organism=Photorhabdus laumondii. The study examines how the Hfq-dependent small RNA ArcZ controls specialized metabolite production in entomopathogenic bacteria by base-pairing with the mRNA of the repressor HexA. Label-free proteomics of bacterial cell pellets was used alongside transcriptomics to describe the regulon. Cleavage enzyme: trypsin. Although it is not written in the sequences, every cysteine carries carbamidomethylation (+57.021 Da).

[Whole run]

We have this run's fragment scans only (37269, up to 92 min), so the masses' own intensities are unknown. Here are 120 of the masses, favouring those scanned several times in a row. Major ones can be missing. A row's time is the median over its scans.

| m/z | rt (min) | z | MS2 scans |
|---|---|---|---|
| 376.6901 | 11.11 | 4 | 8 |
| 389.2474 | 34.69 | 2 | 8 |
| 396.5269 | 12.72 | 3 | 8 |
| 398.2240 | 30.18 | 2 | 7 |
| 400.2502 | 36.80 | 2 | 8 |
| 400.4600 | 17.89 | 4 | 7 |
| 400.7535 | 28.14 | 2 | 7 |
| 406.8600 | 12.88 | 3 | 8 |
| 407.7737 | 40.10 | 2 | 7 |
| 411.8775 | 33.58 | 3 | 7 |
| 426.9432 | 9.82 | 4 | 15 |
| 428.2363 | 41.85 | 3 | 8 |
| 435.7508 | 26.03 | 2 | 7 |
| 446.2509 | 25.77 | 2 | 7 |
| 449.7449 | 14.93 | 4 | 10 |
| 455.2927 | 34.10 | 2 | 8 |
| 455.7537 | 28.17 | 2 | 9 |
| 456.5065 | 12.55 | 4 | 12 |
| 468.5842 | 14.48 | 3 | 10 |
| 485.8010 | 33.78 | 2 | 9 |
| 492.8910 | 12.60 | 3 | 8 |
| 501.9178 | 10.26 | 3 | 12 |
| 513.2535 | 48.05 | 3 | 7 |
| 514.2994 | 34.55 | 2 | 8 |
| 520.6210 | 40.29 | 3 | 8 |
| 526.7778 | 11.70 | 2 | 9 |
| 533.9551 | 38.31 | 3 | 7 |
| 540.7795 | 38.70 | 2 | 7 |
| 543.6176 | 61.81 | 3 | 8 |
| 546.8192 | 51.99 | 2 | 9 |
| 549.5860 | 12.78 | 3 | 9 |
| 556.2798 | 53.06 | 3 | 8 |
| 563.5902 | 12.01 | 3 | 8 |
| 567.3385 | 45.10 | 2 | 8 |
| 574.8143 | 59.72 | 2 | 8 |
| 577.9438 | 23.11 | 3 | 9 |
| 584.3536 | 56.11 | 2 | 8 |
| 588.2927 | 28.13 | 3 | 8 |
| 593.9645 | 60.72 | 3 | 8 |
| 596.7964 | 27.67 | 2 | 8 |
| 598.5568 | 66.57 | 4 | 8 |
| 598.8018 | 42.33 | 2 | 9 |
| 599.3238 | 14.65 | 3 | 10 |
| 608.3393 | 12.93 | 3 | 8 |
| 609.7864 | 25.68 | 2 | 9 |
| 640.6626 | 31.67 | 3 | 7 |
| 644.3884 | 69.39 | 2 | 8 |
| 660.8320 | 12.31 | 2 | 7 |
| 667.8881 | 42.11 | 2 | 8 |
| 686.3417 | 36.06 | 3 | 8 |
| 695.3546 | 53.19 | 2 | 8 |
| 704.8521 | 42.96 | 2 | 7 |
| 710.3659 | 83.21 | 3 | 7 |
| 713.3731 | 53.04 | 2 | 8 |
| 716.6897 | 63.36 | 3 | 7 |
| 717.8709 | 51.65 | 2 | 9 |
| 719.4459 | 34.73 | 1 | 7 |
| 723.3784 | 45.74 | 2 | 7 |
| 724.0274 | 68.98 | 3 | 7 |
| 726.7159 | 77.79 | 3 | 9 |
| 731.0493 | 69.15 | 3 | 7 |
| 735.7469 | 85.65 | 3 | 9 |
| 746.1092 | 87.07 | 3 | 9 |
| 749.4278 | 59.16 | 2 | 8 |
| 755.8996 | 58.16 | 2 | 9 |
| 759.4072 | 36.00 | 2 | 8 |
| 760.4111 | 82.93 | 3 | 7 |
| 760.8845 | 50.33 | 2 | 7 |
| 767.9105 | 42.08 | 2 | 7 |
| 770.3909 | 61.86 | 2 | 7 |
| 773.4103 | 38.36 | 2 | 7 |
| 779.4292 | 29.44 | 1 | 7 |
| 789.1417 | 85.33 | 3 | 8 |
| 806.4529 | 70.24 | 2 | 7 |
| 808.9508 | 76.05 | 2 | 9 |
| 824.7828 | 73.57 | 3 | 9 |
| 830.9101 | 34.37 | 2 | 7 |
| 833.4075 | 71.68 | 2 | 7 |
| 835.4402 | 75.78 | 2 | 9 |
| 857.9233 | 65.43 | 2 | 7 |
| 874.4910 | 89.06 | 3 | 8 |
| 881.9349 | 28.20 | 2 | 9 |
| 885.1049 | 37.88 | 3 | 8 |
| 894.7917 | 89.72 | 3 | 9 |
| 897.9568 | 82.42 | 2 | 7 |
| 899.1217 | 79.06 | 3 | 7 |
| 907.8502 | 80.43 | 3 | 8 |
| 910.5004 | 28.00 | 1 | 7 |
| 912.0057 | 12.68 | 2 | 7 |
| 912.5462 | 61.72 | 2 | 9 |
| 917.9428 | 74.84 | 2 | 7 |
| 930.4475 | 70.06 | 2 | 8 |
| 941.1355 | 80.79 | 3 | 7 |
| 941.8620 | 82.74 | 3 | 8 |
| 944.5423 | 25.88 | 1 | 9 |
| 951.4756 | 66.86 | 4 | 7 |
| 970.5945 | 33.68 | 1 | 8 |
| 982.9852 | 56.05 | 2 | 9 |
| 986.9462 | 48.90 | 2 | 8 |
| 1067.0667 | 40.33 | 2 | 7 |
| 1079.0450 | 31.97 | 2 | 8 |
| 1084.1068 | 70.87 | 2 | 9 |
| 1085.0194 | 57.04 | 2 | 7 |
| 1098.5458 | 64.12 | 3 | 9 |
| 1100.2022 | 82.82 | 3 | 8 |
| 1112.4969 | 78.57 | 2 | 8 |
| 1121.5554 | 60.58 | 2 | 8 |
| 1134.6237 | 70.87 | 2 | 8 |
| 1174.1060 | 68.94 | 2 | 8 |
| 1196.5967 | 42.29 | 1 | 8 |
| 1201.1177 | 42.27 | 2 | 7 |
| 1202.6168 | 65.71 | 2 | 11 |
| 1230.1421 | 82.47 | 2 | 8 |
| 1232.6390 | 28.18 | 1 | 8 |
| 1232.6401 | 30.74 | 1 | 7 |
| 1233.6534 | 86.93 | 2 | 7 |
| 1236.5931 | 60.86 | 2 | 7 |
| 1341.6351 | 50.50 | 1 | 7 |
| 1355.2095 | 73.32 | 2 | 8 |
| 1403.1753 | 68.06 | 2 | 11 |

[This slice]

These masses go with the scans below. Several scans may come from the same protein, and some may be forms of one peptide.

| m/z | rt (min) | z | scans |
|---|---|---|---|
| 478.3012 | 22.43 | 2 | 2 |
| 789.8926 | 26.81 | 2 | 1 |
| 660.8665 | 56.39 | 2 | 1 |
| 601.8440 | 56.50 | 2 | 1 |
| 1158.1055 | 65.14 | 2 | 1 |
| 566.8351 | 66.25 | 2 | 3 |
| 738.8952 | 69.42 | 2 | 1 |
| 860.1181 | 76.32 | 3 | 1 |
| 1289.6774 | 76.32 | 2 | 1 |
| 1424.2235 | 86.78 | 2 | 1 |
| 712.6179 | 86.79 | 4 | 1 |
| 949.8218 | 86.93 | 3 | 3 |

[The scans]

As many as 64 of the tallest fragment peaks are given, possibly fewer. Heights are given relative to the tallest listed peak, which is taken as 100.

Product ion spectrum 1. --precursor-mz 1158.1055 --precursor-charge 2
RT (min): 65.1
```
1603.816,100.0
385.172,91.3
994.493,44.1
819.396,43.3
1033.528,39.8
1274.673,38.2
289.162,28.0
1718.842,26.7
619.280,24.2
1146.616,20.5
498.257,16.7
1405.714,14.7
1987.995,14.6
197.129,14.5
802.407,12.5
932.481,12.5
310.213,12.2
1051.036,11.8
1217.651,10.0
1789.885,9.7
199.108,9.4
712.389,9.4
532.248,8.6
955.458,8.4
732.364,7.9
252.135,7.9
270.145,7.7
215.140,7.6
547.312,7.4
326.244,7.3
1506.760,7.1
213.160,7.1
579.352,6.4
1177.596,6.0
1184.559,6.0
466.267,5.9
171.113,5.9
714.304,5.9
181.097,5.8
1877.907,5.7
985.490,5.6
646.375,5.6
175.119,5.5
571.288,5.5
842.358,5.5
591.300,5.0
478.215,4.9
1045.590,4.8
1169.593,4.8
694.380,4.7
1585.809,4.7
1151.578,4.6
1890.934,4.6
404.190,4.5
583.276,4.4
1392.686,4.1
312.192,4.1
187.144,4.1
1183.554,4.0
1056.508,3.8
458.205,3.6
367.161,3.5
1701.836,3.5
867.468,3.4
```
Peptide: ITLPTADPTMGAITISISGADNR
Match confidence: high, 99%
Protein: Lipoprotein (GPY51_11055, A0A6L9JKN6)
Fragment ions:
1603.816	y16
385.172	internal-PTAD
994.493	y20++
819.396	y8
1033.528	y10
1274.673	y13
289.162	y2
1718.842	y17
619.280	y6
1146.616	y11
1405.714	y14
1987.995	y20
197.129	b2-H2O
802.407	y16++
932.481	y9
310.213	b3-H2O
1051.036	y21++
1217.651	y12
1789.885	y18
199.108	internal-PT
712.389	b7
532.248	y5
732.364	y7
252.135	internal-PTA-H2O
270.145	internal-PTA
215.140	b2
1506.760	y15
579.352	b6-H2O
171.113	internal-PT-CO
181.097	internal-PT-H2O
985.490	y20-H2O++
175.119	y1
571.288	internal-PTMGAI
1169.593	b12
694.380	b7-H2O
1585.809	y16-H2O
1151.578	b12-H2O
1890.934	y19
404.190	y3
583.276	internal-PTADPT
312.192	internal-TLP
187.144	a2
458.205	y4-NH3

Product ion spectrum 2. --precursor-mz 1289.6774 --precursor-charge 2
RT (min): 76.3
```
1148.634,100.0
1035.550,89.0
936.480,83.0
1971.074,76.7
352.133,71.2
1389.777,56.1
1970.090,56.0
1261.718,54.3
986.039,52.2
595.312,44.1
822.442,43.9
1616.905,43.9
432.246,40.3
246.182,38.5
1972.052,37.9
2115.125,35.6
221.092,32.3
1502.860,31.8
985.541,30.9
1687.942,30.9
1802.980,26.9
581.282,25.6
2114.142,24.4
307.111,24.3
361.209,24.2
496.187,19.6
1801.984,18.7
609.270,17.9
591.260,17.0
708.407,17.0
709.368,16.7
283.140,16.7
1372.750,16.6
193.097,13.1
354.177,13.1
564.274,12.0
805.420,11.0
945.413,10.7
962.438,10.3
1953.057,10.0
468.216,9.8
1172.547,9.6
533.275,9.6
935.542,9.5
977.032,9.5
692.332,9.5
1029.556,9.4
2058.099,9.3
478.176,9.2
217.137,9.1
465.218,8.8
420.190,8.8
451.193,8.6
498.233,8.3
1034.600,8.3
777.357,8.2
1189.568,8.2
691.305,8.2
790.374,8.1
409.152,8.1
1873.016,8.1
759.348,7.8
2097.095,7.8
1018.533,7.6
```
Peptide: GYMIGSPANANLQIIVNNLYADVK
Match confidence: high, 99%
Protein: Lipoprotein (GPY51_11055, A0A6L9JKN6)
Fragment ions:
1148.634	y10
1035.550	y9
936.480	y8
1971.074	y18 M+1
352.133	b3
1389.777	y12
1970.090	y18
1261.718	y11
986.039	y18++ M+1
595.312	y5
822.442	y7
1616.905	y14
432.246	y4
246.182	y2
1972.052	y18 M+2
2115.125	y20 M+1
221.092	b2
1502.860	y13
985.541	y18++
1687.942	y15
1802.980	y16 M+1
581.282	a6
2114.142	y20
361.209	y3
1801.984	y16
609.270	b6
591.260	b6-H2O
283.140	internal-PAN
1372.750	y12-NH3
193.097	a2
354.177	internal-PANA
945.413	b10-NH3
962.438	b10
1953.057	y18-NH3
468.216	internal-PANAN
1172.547	b12-NH3
977.032	y18-NH3++
465.218	b4
777.357	b8
1189.568	b12
1873.016	y17
759.348	b8-H2O
2097.095	y20-NH3

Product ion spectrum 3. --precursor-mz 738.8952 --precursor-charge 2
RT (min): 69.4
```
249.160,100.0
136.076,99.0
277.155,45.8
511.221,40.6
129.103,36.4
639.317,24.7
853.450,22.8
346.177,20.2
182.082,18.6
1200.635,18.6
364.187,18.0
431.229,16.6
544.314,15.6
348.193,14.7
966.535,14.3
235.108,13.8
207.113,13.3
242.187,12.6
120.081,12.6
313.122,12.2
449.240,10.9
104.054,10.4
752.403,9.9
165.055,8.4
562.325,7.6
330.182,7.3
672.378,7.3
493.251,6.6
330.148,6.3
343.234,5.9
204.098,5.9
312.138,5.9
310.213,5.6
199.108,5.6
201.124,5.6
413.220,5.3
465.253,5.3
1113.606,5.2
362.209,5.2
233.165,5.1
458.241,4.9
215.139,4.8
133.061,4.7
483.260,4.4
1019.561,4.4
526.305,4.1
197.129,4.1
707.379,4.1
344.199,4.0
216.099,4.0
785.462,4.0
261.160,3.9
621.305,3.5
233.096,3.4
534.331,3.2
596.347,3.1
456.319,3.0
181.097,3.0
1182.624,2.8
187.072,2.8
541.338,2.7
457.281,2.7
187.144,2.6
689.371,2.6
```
Peptide: none found

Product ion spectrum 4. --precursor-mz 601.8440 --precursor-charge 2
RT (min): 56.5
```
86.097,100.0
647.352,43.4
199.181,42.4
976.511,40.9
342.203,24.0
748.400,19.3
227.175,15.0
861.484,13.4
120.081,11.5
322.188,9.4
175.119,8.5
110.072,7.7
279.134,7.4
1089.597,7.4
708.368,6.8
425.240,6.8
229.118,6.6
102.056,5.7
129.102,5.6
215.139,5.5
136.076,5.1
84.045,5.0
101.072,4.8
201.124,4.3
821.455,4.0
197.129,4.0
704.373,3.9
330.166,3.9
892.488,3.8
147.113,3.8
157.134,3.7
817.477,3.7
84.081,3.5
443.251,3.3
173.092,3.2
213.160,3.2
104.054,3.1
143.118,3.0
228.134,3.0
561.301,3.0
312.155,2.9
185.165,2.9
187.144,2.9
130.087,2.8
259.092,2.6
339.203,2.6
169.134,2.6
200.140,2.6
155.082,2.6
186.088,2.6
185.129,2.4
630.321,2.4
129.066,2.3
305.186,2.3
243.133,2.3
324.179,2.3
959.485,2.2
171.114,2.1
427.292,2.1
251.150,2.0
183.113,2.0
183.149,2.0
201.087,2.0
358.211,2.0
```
Peptide: ILDLTPVEFR
Match confidence: high, 99%
Protein: Two-component system response regulator BaeR (baeR, A0A6L9JE94)
Fragment ions:
86.097	L/I immonium
647.352	y5
199.181	a2
976.511	y8
342.203	b3
748.400	y6
227.175	b2
861.484	y7
120.081	F immonium
322.188	y2
175.119	y1
1089.597	y9
229.118	internal-LD
102.056	E immonium
215.139	internal-LT
84.045	E-H2O immonium
201.124	internal-LD-CO
197.129	internal-PV
330.166	internal-DLT
443.251	internal-LDLT
312.155	internal-DLT-H2O
187.144	internal-LT-CO
169.134	internal-PV-CO
630.321	y5-NH3
324.179	y5++
959.485	y8-NH3

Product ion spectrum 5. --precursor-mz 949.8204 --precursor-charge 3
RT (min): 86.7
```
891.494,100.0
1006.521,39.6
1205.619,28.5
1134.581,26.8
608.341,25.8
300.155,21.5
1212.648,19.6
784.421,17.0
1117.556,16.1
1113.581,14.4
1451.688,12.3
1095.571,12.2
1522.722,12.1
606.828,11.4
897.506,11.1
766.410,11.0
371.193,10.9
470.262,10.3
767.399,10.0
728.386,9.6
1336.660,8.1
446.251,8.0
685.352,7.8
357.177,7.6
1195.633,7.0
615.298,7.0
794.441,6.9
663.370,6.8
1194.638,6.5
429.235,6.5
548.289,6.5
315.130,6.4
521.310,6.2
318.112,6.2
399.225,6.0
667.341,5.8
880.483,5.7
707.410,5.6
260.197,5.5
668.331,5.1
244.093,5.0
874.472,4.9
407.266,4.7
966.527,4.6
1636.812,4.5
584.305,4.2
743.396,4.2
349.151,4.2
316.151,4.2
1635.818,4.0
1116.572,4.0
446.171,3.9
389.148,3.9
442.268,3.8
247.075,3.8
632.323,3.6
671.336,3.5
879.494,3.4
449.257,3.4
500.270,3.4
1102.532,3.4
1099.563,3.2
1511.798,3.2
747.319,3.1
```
Peptide: IADAVNTVLSEVIADMAQDPSVSNFIK
Match confidence: high, 99%
Protein: Lipoprotein (GPY51_11055, A0A6L9JKN6)
Fragment ions:
891.494	y8
1006.521	y9
1205.619	y11
1134.581	y10
608.341	y5
300.155	b3
1212.648	b12
784.421	b8
1117.556	y10-NH3
1113.581	b11
1451.688	y13
1095.571	b11-H2O
1522.722	y14
897.506	b9
766.410	b8-H2O
371.193	b4
470.262	b5
767.399	b8-NH3
1336.660	y12
446.251	y8++
685.352	b7
357.177	internal-ADAV
1195.633	b12-NH3
794.441	y7
1194.638	b12-H2O
429.235	internal-VLSE
315.130	internal-AQD
521.310	y4
318.112	internal-ADM
399.225	internal-VIAD
667.341	b7-H2O
880.483	b9-NH3
707.410	y6
260.197	y2
668.331	b7-NH3
244.093	internal-QD
874.472	y8-NH3
407.266	y3
966.527	b10-H2O
1636.812	y15 M+1
584.305	b6
349.151	internal-SNF
316.151	internal-SEV
1635.818	y15
1116.572	y10-H2O
446.171	internal-DMAQ
389.148	internal-ADMA
442.268	a5
247.075	internal-DM
879.494	b9-H2O
1511.798	b15

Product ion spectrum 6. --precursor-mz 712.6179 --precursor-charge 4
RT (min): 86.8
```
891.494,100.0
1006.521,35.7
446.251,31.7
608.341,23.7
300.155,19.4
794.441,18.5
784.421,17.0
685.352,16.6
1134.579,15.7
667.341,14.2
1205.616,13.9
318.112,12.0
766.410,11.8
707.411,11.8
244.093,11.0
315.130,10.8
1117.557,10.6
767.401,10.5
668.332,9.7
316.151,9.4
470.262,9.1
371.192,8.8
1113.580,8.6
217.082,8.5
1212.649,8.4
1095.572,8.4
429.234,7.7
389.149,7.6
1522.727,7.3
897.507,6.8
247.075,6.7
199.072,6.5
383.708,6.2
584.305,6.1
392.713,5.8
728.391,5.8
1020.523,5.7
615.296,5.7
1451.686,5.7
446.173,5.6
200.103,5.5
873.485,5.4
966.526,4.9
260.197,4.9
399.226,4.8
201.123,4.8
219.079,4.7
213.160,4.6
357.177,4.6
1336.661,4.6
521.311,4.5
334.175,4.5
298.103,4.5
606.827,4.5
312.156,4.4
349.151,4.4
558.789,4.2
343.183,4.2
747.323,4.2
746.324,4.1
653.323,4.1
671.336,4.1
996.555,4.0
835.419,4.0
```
The same neutral mass as scan 5, in a different charge state and at about the same time. Recurring here: scan 5's y8, y8++, y9, y10, y11, y12, y13 and y14.
Peptide: IADAVNTVLSEVIADMAQDPSVSNFIK
Match confidence: high, 99%
Protein: Lipoprotein (GPY51_11055, A0A6L9JKN6)
Fragment ions:
891.494	y8
1006.521	y9
446.251	y8++
608.341	y5
300.155	b3
794.441	y7
784.421	b8
685.352	b7
1134.579	y10
667.341	b7-H2O
1205.616	y11
318.112	internal-ADM
766.410	b8-H2O
707.411	y6
244.093	internal-QD
315.130	internal-AQD
1117.557	y10-NH3
767.401	b8-NH3
668.332	b7-NH3
316.151	internal-SEV
470.262	b5
371.192	b4
1113.580	b11
217.082	internal-SE
1212.649	b12
1095.572	b11-H2O
429.234	internal-VLSE
389.149	internal-ADMA
1522.727	y14
897.507	b9
247.075	internal-DM
199.072	internal-SE-H2O
584.305	b6
1451.686	y13
446.173	internal-DMAQ
200.103	internal-AQ
873.485	y8-H2O
966.526	b10-H2O
260.197	y2
399.226	internal-VIAD
201.123	internal-TV
219.079	internal-DM-CO
213.160	internal-VL
357.177	internal-ADAV
1336.661	y12
521.311	y4
349.151	internal-SNF
558.789	y10-H2O++

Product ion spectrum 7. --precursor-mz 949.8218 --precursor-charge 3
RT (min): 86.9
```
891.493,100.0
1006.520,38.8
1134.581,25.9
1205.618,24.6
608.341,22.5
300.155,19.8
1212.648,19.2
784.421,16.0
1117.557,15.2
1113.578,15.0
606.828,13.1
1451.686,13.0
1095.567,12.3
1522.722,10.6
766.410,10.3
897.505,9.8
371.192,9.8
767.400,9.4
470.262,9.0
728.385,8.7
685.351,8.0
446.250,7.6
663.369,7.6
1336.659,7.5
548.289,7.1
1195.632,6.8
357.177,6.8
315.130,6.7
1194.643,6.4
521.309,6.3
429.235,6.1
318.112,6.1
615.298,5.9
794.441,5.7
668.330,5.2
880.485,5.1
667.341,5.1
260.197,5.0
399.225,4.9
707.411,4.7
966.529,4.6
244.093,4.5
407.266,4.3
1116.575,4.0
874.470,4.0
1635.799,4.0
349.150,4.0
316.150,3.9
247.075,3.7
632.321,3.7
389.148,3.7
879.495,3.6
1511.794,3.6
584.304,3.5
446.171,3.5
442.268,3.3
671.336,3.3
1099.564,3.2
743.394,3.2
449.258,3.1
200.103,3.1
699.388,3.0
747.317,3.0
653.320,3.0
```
The same neutral mass as scan 6, in a different charge state and at about the same time. Recurring here: that scan's y8, y8++, y9, y10, y11, y12, y13 and y14.
Peptide: IADAVNTVLSEVIADMAQDPSVSNFIK
Match confidence: high, 99%
Protein: Lipoprotein (GPY51_11055, A0A6L9JKN6)
Fragment ions:
891.493	y8
1006.520	y9
1134.581	y10
1205.618	y11
608.341	y5
300.155	b3
1212.648	b12
784.421	b8
1117.557	y10-NH3
1113.578	b11
1451.686	y13
1095.567	b11-H2O
1522.722	y14
766.410	b8-H2O
897.505	b9
371.192	b4
767.400	b8-NH3
470.262	b5
685.351	b7
446.250	y8++
1336.659	y12
1195.632	b12-NH3
357.177	internal-ADAV
315.130	internal-AQD
1194.643	b12-H2O
521.309	y4
429.235	internal-VLSE
318.112	internal-ADM
794.441	y7
668.330	b7-NH3
880.485	b9-NH3
667.341	b7-H2O
260.197	y2
399.225	internal-VIAD
707.411	y6
966.529	b10-H2O
244.093	internal-QD
407.266	y3
1116.575	y10-H2O
874.470	y8-NH3
1635.799	y15
349.150	internal-SNF
316.150	internal-SEV
247.075	internal-DM
389.148	internal-ADMA
879.495	b9-H2O
1511.794	b15
584.304	b6
446.171	internal-DMAQ
442.268	a5
200.103	internal-AQ

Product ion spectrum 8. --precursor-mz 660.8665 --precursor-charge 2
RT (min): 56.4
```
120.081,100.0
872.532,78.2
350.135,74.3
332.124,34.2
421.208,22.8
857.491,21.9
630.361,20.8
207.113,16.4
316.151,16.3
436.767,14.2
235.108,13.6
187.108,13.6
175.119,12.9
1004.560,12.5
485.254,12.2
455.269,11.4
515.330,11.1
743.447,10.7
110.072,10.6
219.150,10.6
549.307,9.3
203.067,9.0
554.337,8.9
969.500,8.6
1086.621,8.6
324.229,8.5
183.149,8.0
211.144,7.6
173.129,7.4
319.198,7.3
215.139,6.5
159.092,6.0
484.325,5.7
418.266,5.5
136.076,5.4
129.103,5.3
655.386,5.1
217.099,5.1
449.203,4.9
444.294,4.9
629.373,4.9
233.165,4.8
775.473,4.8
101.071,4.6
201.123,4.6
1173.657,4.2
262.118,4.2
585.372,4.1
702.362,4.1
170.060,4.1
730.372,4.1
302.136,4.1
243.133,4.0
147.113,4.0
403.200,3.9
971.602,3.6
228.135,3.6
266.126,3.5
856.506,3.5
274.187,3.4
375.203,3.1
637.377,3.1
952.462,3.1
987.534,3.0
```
Peptide: FSDVPIIMVTAK
Match confidence: high, 99%
Protein: Two-component system response regulator BaeR (baeR, A0A6L9JE94)
Fragment ions:
120.081	F immonium
872.532	y8
350.135	b3
332.124	b3-H2O
421.208	a4
207.113	a2
436.767	y8++
235.108	b2
455.269	internal-PIIM
549.307	y5
203.067	internal-SD
554.337	internal-PIIMV
1086.621	y10
324.229	internal-PII
183.149	internal-PI-CO
211.144	internal-PI
319.198	y3
418.266	y4
129.103	y1-H2O
655.386	internal-PIIMVT
217.099	b2-H2O
449.203	b4
775.473	y7
201.123	y2-NH3
1173.657	y11
302.136	internal-SDV
147.113	y1
403.200	internal-MVTA
971.602	y9

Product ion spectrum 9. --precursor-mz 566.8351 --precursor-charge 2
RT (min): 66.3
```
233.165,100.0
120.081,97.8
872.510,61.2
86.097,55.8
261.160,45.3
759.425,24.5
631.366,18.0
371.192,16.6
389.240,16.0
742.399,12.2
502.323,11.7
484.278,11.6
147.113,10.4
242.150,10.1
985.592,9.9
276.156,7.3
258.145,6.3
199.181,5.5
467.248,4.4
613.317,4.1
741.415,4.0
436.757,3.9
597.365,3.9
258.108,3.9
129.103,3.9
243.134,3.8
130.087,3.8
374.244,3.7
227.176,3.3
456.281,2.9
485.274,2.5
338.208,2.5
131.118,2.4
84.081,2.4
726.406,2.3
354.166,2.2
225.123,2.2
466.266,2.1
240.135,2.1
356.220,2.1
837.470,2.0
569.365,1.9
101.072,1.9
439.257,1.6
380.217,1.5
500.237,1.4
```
Peptide: FLLQEILEK
Match confidence: high, 99%
Protein: Lipoprotein (GPY51_11055, A0A6L9JKN6)
Fragment ions:
233.165	a2
120.081	F immonium
872.510	y7
86.097	L/I immonium
261.160	b2
759.425	y6
371.192	internal-LQE
389.240	y3
742.399	y6-NH3
502.323	y4
484.278	internal-LLQE
147.113	y1
242.150	internal-LQ
985.592	y8
276.156	y2
258.145	y2-H2O
199.181	internal-LL-CO
741.415	y6-H2O
436.757	y7++
258.108	internal-QE
129.103	y1-H2O
243.134	internal-EI
130.087	y1-NH3
374.244	b3
227.176	internal-LL
485.274	b4-NH3
338.208	internal-EIL-H2O
84.081	K-NH3 immonium
225.123	internal-EI-H2O
356.220	internal-EIL
101.072	Q immonium
380.217	y6++

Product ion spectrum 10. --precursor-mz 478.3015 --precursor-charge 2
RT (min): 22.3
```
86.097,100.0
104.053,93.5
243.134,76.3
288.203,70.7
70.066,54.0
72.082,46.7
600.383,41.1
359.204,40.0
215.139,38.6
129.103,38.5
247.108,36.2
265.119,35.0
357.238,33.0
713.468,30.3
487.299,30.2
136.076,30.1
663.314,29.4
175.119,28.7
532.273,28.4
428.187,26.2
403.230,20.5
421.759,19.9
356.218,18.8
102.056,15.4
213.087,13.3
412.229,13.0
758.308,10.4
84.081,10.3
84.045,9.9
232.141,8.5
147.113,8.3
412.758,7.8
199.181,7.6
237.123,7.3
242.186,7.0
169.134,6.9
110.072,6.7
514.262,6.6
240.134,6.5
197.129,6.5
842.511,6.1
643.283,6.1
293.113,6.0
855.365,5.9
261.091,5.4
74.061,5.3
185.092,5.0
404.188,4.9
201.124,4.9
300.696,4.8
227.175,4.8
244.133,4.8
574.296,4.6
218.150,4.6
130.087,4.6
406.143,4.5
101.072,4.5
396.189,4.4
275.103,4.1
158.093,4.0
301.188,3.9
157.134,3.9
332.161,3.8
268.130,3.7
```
Peptide: LEILKPSR
Match confidence: high, 99%
Protein: Lipoprotein (GPY51_11055, A0A6L9JKN6)
Fragment ions:
86.097	L/I immonium
243.134	b2
70.066	P immonium
600.383	y5
359.204	y3
215.139	a2
357.238	y6++
713.468	y6
487.299	y4
175.119	y1
421.759	y7++
356.218	b3
102.056	E immonium
84.081	K-NH3 immonium
84.045	E-H2O immonium
412.758	y7-H2O++
199.181	internal-IL-CO
242.186	internal-LK
842.511	y7
185.092	internal-PS
300.696	y5++
227.175	internal-IL
158.093	y1-NH3

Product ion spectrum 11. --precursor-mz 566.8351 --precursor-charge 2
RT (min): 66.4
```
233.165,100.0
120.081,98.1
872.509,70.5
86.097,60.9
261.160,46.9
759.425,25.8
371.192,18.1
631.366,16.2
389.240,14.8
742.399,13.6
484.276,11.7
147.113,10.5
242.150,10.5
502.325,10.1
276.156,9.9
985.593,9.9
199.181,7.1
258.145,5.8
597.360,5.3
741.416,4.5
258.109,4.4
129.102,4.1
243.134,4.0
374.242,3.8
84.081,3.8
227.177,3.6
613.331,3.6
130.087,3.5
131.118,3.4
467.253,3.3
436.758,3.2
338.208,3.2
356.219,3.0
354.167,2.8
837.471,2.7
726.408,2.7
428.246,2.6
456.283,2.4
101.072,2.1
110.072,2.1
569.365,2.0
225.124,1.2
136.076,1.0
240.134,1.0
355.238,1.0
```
The same precursor as scan 9 and at about the same time. Shared peaks include that scan's y1, y2, y3, y4, y6, y7, y7++ and y8.
Peptide: FLLQEILEK
Match confidence: high, 99%
Protein: Lipoprotein (GPY51_11055, A0A6L9JKN6)
Fragment ions:
233.165	a2
120.081	F immonium
872.509	y7
86.097	L/I immonium
261.160	b2
759.425	y6
371.192	internal-LQE
389.240	y3
742.399	y6-NH3
484.276	internal-LLQE
147.113	y1
242.150	internal-LQ
502.325	y4
276.156	y2
985.593	y8
199.181	internal-LL-CO
258.145	y2-H2O
741.416	y6-H2O
258.109	internal-QE
129.102	y1-H2O
243.134	internal-EI
374.242	b3
84.081	K-NH3 immonium
227.177	internal-LL
613.331	b5-H2O
130.087	y1-NH3
436.758	y7++
338.208	internal-EIL-H2O
356.219	internal-EIL
428.246	y7-NH3++
101.072	Q immonium
225.124	internal-EI-H2O
355.238	internal-LLQ

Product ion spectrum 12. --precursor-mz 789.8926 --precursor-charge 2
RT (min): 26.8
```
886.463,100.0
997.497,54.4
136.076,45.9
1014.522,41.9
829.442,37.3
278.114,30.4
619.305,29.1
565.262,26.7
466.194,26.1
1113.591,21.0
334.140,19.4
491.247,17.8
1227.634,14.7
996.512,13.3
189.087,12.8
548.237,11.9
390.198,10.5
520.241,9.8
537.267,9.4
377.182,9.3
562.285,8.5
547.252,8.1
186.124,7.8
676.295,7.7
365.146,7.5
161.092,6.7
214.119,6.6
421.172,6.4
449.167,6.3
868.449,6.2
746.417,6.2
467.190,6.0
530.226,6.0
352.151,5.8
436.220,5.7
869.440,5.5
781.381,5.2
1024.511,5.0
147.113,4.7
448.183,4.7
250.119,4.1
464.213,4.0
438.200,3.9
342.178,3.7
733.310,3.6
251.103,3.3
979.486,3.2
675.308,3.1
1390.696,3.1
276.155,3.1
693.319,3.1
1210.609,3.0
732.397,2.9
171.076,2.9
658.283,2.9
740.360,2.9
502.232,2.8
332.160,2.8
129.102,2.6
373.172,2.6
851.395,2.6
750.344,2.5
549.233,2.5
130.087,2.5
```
Peptide: TSYNVQGPLGATNEK
Match confidence: high, 99%
Protein: Lipoprotein (GPY51_11055, A0A6L9JKN6)
Fragment ions:
886.463	y9
997.497	y10-NH3
136.076	Y immonium
1014.522	y10
829.442	y8
278.114	internal-YN
619.305	y6
565.262	b5
466.194	b4
1113.591	y11
334.140	b3-H2O
491.247	y4
1227.634	y12
996.512	y10-H2O
189.087	b2
548.237	b5-NH3
390.198	y3
537.267	a5
377.182	internal-YNV
562.285	y5
547.252	b5-H2O
186.124	internal-NV-CO
676.295	b6-NH3
365.146	internal-SYN
161.092	a2
214.119	internal-NV
449.167	b4-NH3
868.449	y9-H2O
467.190	b4 M+1
352.151	b3
869.440	y9-NH3
781.381	prec-NH3++
147.113	y1
448.183	b4-H2O
250.119	internal-YN-CO
464.213	internal-SYNV
438.200	a4
342.178	internal-NVQ
733.310	b7-NH3
251.103	internal-SY
675.308	b6-H2O
1390.696	y13
276.155	y2
693.319	b6
1210.609	y12-NH3
171.076	b2-H2O
129.102	y1-H2O
373.172	y3-NH3
750.344	b7
549.233	b5-NH3 M+1
130.087	y1-NH3

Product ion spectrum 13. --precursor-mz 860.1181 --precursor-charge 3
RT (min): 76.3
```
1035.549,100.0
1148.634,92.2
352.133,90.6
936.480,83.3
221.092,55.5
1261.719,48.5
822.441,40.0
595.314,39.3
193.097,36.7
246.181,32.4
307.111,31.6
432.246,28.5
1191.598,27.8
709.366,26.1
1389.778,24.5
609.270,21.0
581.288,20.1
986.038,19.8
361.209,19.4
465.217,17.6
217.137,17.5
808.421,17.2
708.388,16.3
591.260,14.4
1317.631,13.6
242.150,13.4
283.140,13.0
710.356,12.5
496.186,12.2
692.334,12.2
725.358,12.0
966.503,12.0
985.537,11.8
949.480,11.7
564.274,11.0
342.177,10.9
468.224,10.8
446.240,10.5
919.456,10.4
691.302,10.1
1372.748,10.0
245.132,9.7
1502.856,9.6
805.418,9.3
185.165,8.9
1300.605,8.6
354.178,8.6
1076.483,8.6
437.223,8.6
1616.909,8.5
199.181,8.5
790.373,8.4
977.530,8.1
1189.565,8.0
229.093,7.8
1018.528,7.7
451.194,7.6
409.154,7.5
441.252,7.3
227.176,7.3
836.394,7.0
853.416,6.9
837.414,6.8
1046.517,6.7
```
Same neutral mass as scan 2, at another charge and at about the same time. Recurring here: scan 2's y8, y9, y10, y11, y12, y13, y14 and y18++.
Peptide: GYMIGSPANANLQIIVNNLYADVK
Match confidence: high, 99%
Protein: Lipoprotein (GPY51_11055, A0A6L9JKN6)
Fragment ions:
1035.549	y9
1148.634	y10
352.133	b3
936.480	y8
221.092	b2
1261.719	y11
822.441	y7
595.314	y5
193.097	a2
246.181	y2
432.246	y4
1389.778	y12
609.270	b6
986.038	y18++ M+1
361.209	y3
465.217	b4
217.137	internal-MI-CO
708.388	y6
591.260	b6-H2O
1317.631	b13
242.150	internal-LQ
283.140	internal-PAN
985.537	y18++
342.177	internal-NNL
468.224	internal-PANAN
919.456	y8-NH3
1372.748	y12-NH3
245.132	internal-MI
1502.856	y13
805.418	y7-NH3
1300.605	b13-NH3
354.178	internal-PANA
1076.483	b11
437.223	a4
1616.909	y14
199.181	internal-II-CO
1189.565	b12
229.093	internal-NN
1018.528	y9-NH3
441.252	internal-IVNN
227.176	internal-II

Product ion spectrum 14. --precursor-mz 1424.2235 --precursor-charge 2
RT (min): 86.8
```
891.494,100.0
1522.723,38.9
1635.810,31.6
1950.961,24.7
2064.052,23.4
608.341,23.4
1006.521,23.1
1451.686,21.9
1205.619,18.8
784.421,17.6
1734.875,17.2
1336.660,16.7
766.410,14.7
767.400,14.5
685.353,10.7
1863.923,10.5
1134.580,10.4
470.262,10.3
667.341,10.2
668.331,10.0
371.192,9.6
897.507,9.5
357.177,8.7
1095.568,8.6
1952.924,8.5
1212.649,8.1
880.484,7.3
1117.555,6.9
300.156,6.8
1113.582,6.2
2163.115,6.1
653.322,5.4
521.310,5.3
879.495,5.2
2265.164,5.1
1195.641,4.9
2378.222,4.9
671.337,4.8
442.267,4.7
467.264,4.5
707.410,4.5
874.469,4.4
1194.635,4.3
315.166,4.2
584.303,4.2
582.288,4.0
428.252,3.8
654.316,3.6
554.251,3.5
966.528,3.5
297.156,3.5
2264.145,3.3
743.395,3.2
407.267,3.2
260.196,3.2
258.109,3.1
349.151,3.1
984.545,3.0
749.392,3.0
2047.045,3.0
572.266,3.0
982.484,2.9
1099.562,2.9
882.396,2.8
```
The same neutral mass as scan 5, at another charge and at about the same time. The peaks in common include that scan's y8, y9, y10, y11, y12, y13, y14 and y15.
Peptide: IADAVNTVLSEVIADMAQDPSVSNFIK
Match confidence: high, 99%
Protein: Lipoprotein (GPY51_11055, A0A6L9JKN6)
Fragment ions:
891.494	y8
1522.723	y14
1635.810	y15
1950.961	y18
2064.052	y19
608.341	y5
1006.521	y9
1451.686	y13
1205.619	y11
784.421	b8
1734.875	y16
1336.660	y12
766.410	b8-H2O
767.400	b8-NH3
685.353	b7
1863.923	y17
1134.580	y10
470.262	b5
667.341	b7-H2O
668.331	b7-NH3
371.192	b4
897.507	b9
357.177	internal-ADAV
1095.568	b11-H2O
1212.649	b12
880.484	b9-NH3
1117.555	y10-NH3
300.156	b3
1113.582	b11
2163.115	y20
521.310	y4
879.495	b9-H2O
2265.164	y21 M+1
1195.641	b12-H2O M+1
442.267	a5
707.410	y6
874.469	y8-NH3
1194.635	b12-H2O
315.166	internal-VNT
584.303	b6
428.252	internal-NTVL
966.528	b10-H2O
297.156	internal-VNT-H2O
2264.145	y21
407.267	y3
260.196	y2
258.109	internal-ADA
349.151	internal-SNF
984.545	b10

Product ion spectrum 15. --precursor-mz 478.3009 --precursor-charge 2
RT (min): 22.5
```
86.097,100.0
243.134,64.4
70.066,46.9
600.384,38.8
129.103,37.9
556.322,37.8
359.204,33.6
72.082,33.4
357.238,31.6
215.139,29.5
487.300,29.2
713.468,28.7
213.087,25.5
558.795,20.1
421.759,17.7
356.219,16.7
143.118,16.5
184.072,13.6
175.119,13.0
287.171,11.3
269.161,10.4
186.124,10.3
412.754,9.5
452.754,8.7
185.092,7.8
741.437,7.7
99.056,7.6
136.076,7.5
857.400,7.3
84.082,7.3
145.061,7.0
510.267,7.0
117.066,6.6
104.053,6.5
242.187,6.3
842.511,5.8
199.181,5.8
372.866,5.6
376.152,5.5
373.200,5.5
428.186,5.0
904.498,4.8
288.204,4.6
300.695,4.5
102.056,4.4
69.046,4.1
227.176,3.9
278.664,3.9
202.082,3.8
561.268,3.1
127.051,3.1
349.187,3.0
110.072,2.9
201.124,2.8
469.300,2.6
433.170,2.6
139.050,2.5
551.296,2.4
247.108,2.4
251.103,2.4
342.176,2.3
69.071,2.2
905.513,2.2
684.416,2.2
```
The same precursor as scan 10 and at about the same time. Recurring here: that scan's y3, y4, y5, y5++, y6, y6++, y7 and y7++.
Peptide: LEILKPSR
Match confidence: high, 99%
Protein: Lipoprotein (GPY51_11055, A0A6L9JKN6)
Fragment ions:
86.097	L/I immonium
243.134	b2
70.066	P immonium
600.384	y5
359.204	y3
357.238	y6++
215.139	a2
487.300	y4
713.468	y6
421.759	y7++
356.219	b3
175.119	y1
412.754	y7-H2O++
185.092	internal-PS
84.082	K-NH3 immonium
242.187	internal-LK
842.511	y7
199.181	internal-IL-CO
300.695	y5++
102.056	E immonium
227.176	internal-IL
469.300	b4
342.176	y3-NH3
Likely co-fragmented peptide: GSGIPDYGKPGNIR/3 at m/z 477.58, with b2 145.061, b3 202.082, y2 288.204, y5 556.322, y6 684.416, y7 741.437, y8 904.498

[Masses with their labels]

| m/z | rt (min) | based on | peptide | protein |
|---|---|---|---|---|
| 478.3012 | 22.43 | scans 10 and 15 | LEILKPSR | Lipoprotein (A0A6L9JKN6) |
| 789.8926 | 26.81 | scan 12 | TSYNVQGPLGATNEK | Lipoprotein (A0A6L9JKN6) |
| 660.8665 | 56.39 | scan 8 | FSDVPIIMVTAK | baeR |
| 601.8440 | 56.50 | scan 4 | ILDLTPVEFR | baeR |
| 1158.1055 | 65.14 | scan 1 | ITLPTADPTMGAITISISGADNR | Lipoprotein (A0A6L9JKN6) |
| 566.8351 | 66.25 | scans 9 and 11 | FLLQEILEK | Lipoprotein (A0A6L9JKN6) |
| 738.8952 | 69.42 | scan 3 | no label | - |
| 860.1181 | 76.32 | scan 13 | GYMIGSPANANLQIIVNNLYADVK | Lipoprotein (A0A6L9JKN6) |
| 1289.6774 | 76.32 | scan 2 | GYMIGSPANANLQIIVNNLYADVK | Lipoprotein (A0A6L9JKN6) |
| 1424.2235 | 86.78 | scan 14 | IADAVNTVLSEVIADMAQDPSVSNFIK | Lipoprotein (A0A6L9JKN6) |
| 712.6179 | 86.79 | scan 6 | IADAVNTVLSEVIADMAQDPSVSNFIK | Lipoprotein (A0A6L9JKN6) |
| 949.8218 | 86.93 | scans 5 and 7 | IADAVNTVLSEVIADMAQDPSVSNFIK | Lipoprotein (A0A6L9JKN6) |

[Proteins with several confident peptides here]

- Scans 1, 2, 5, 6, 7, 9, 10, 11, 12, 13, 14 and 15: 6 peptides of Lipoprotein (GPY51_11055, A0A6L9JKN6). These scans cover residues 31-53, 67-74, 78-86, 92-115 and 147-188 of its 192 residues.
- Scans 4 and 8: 2 peptides of Two-component system response regulator BaeR (baeR, A0A6L9JE94). These scans cover residues 76-87 and 152-161 of its 234 residues.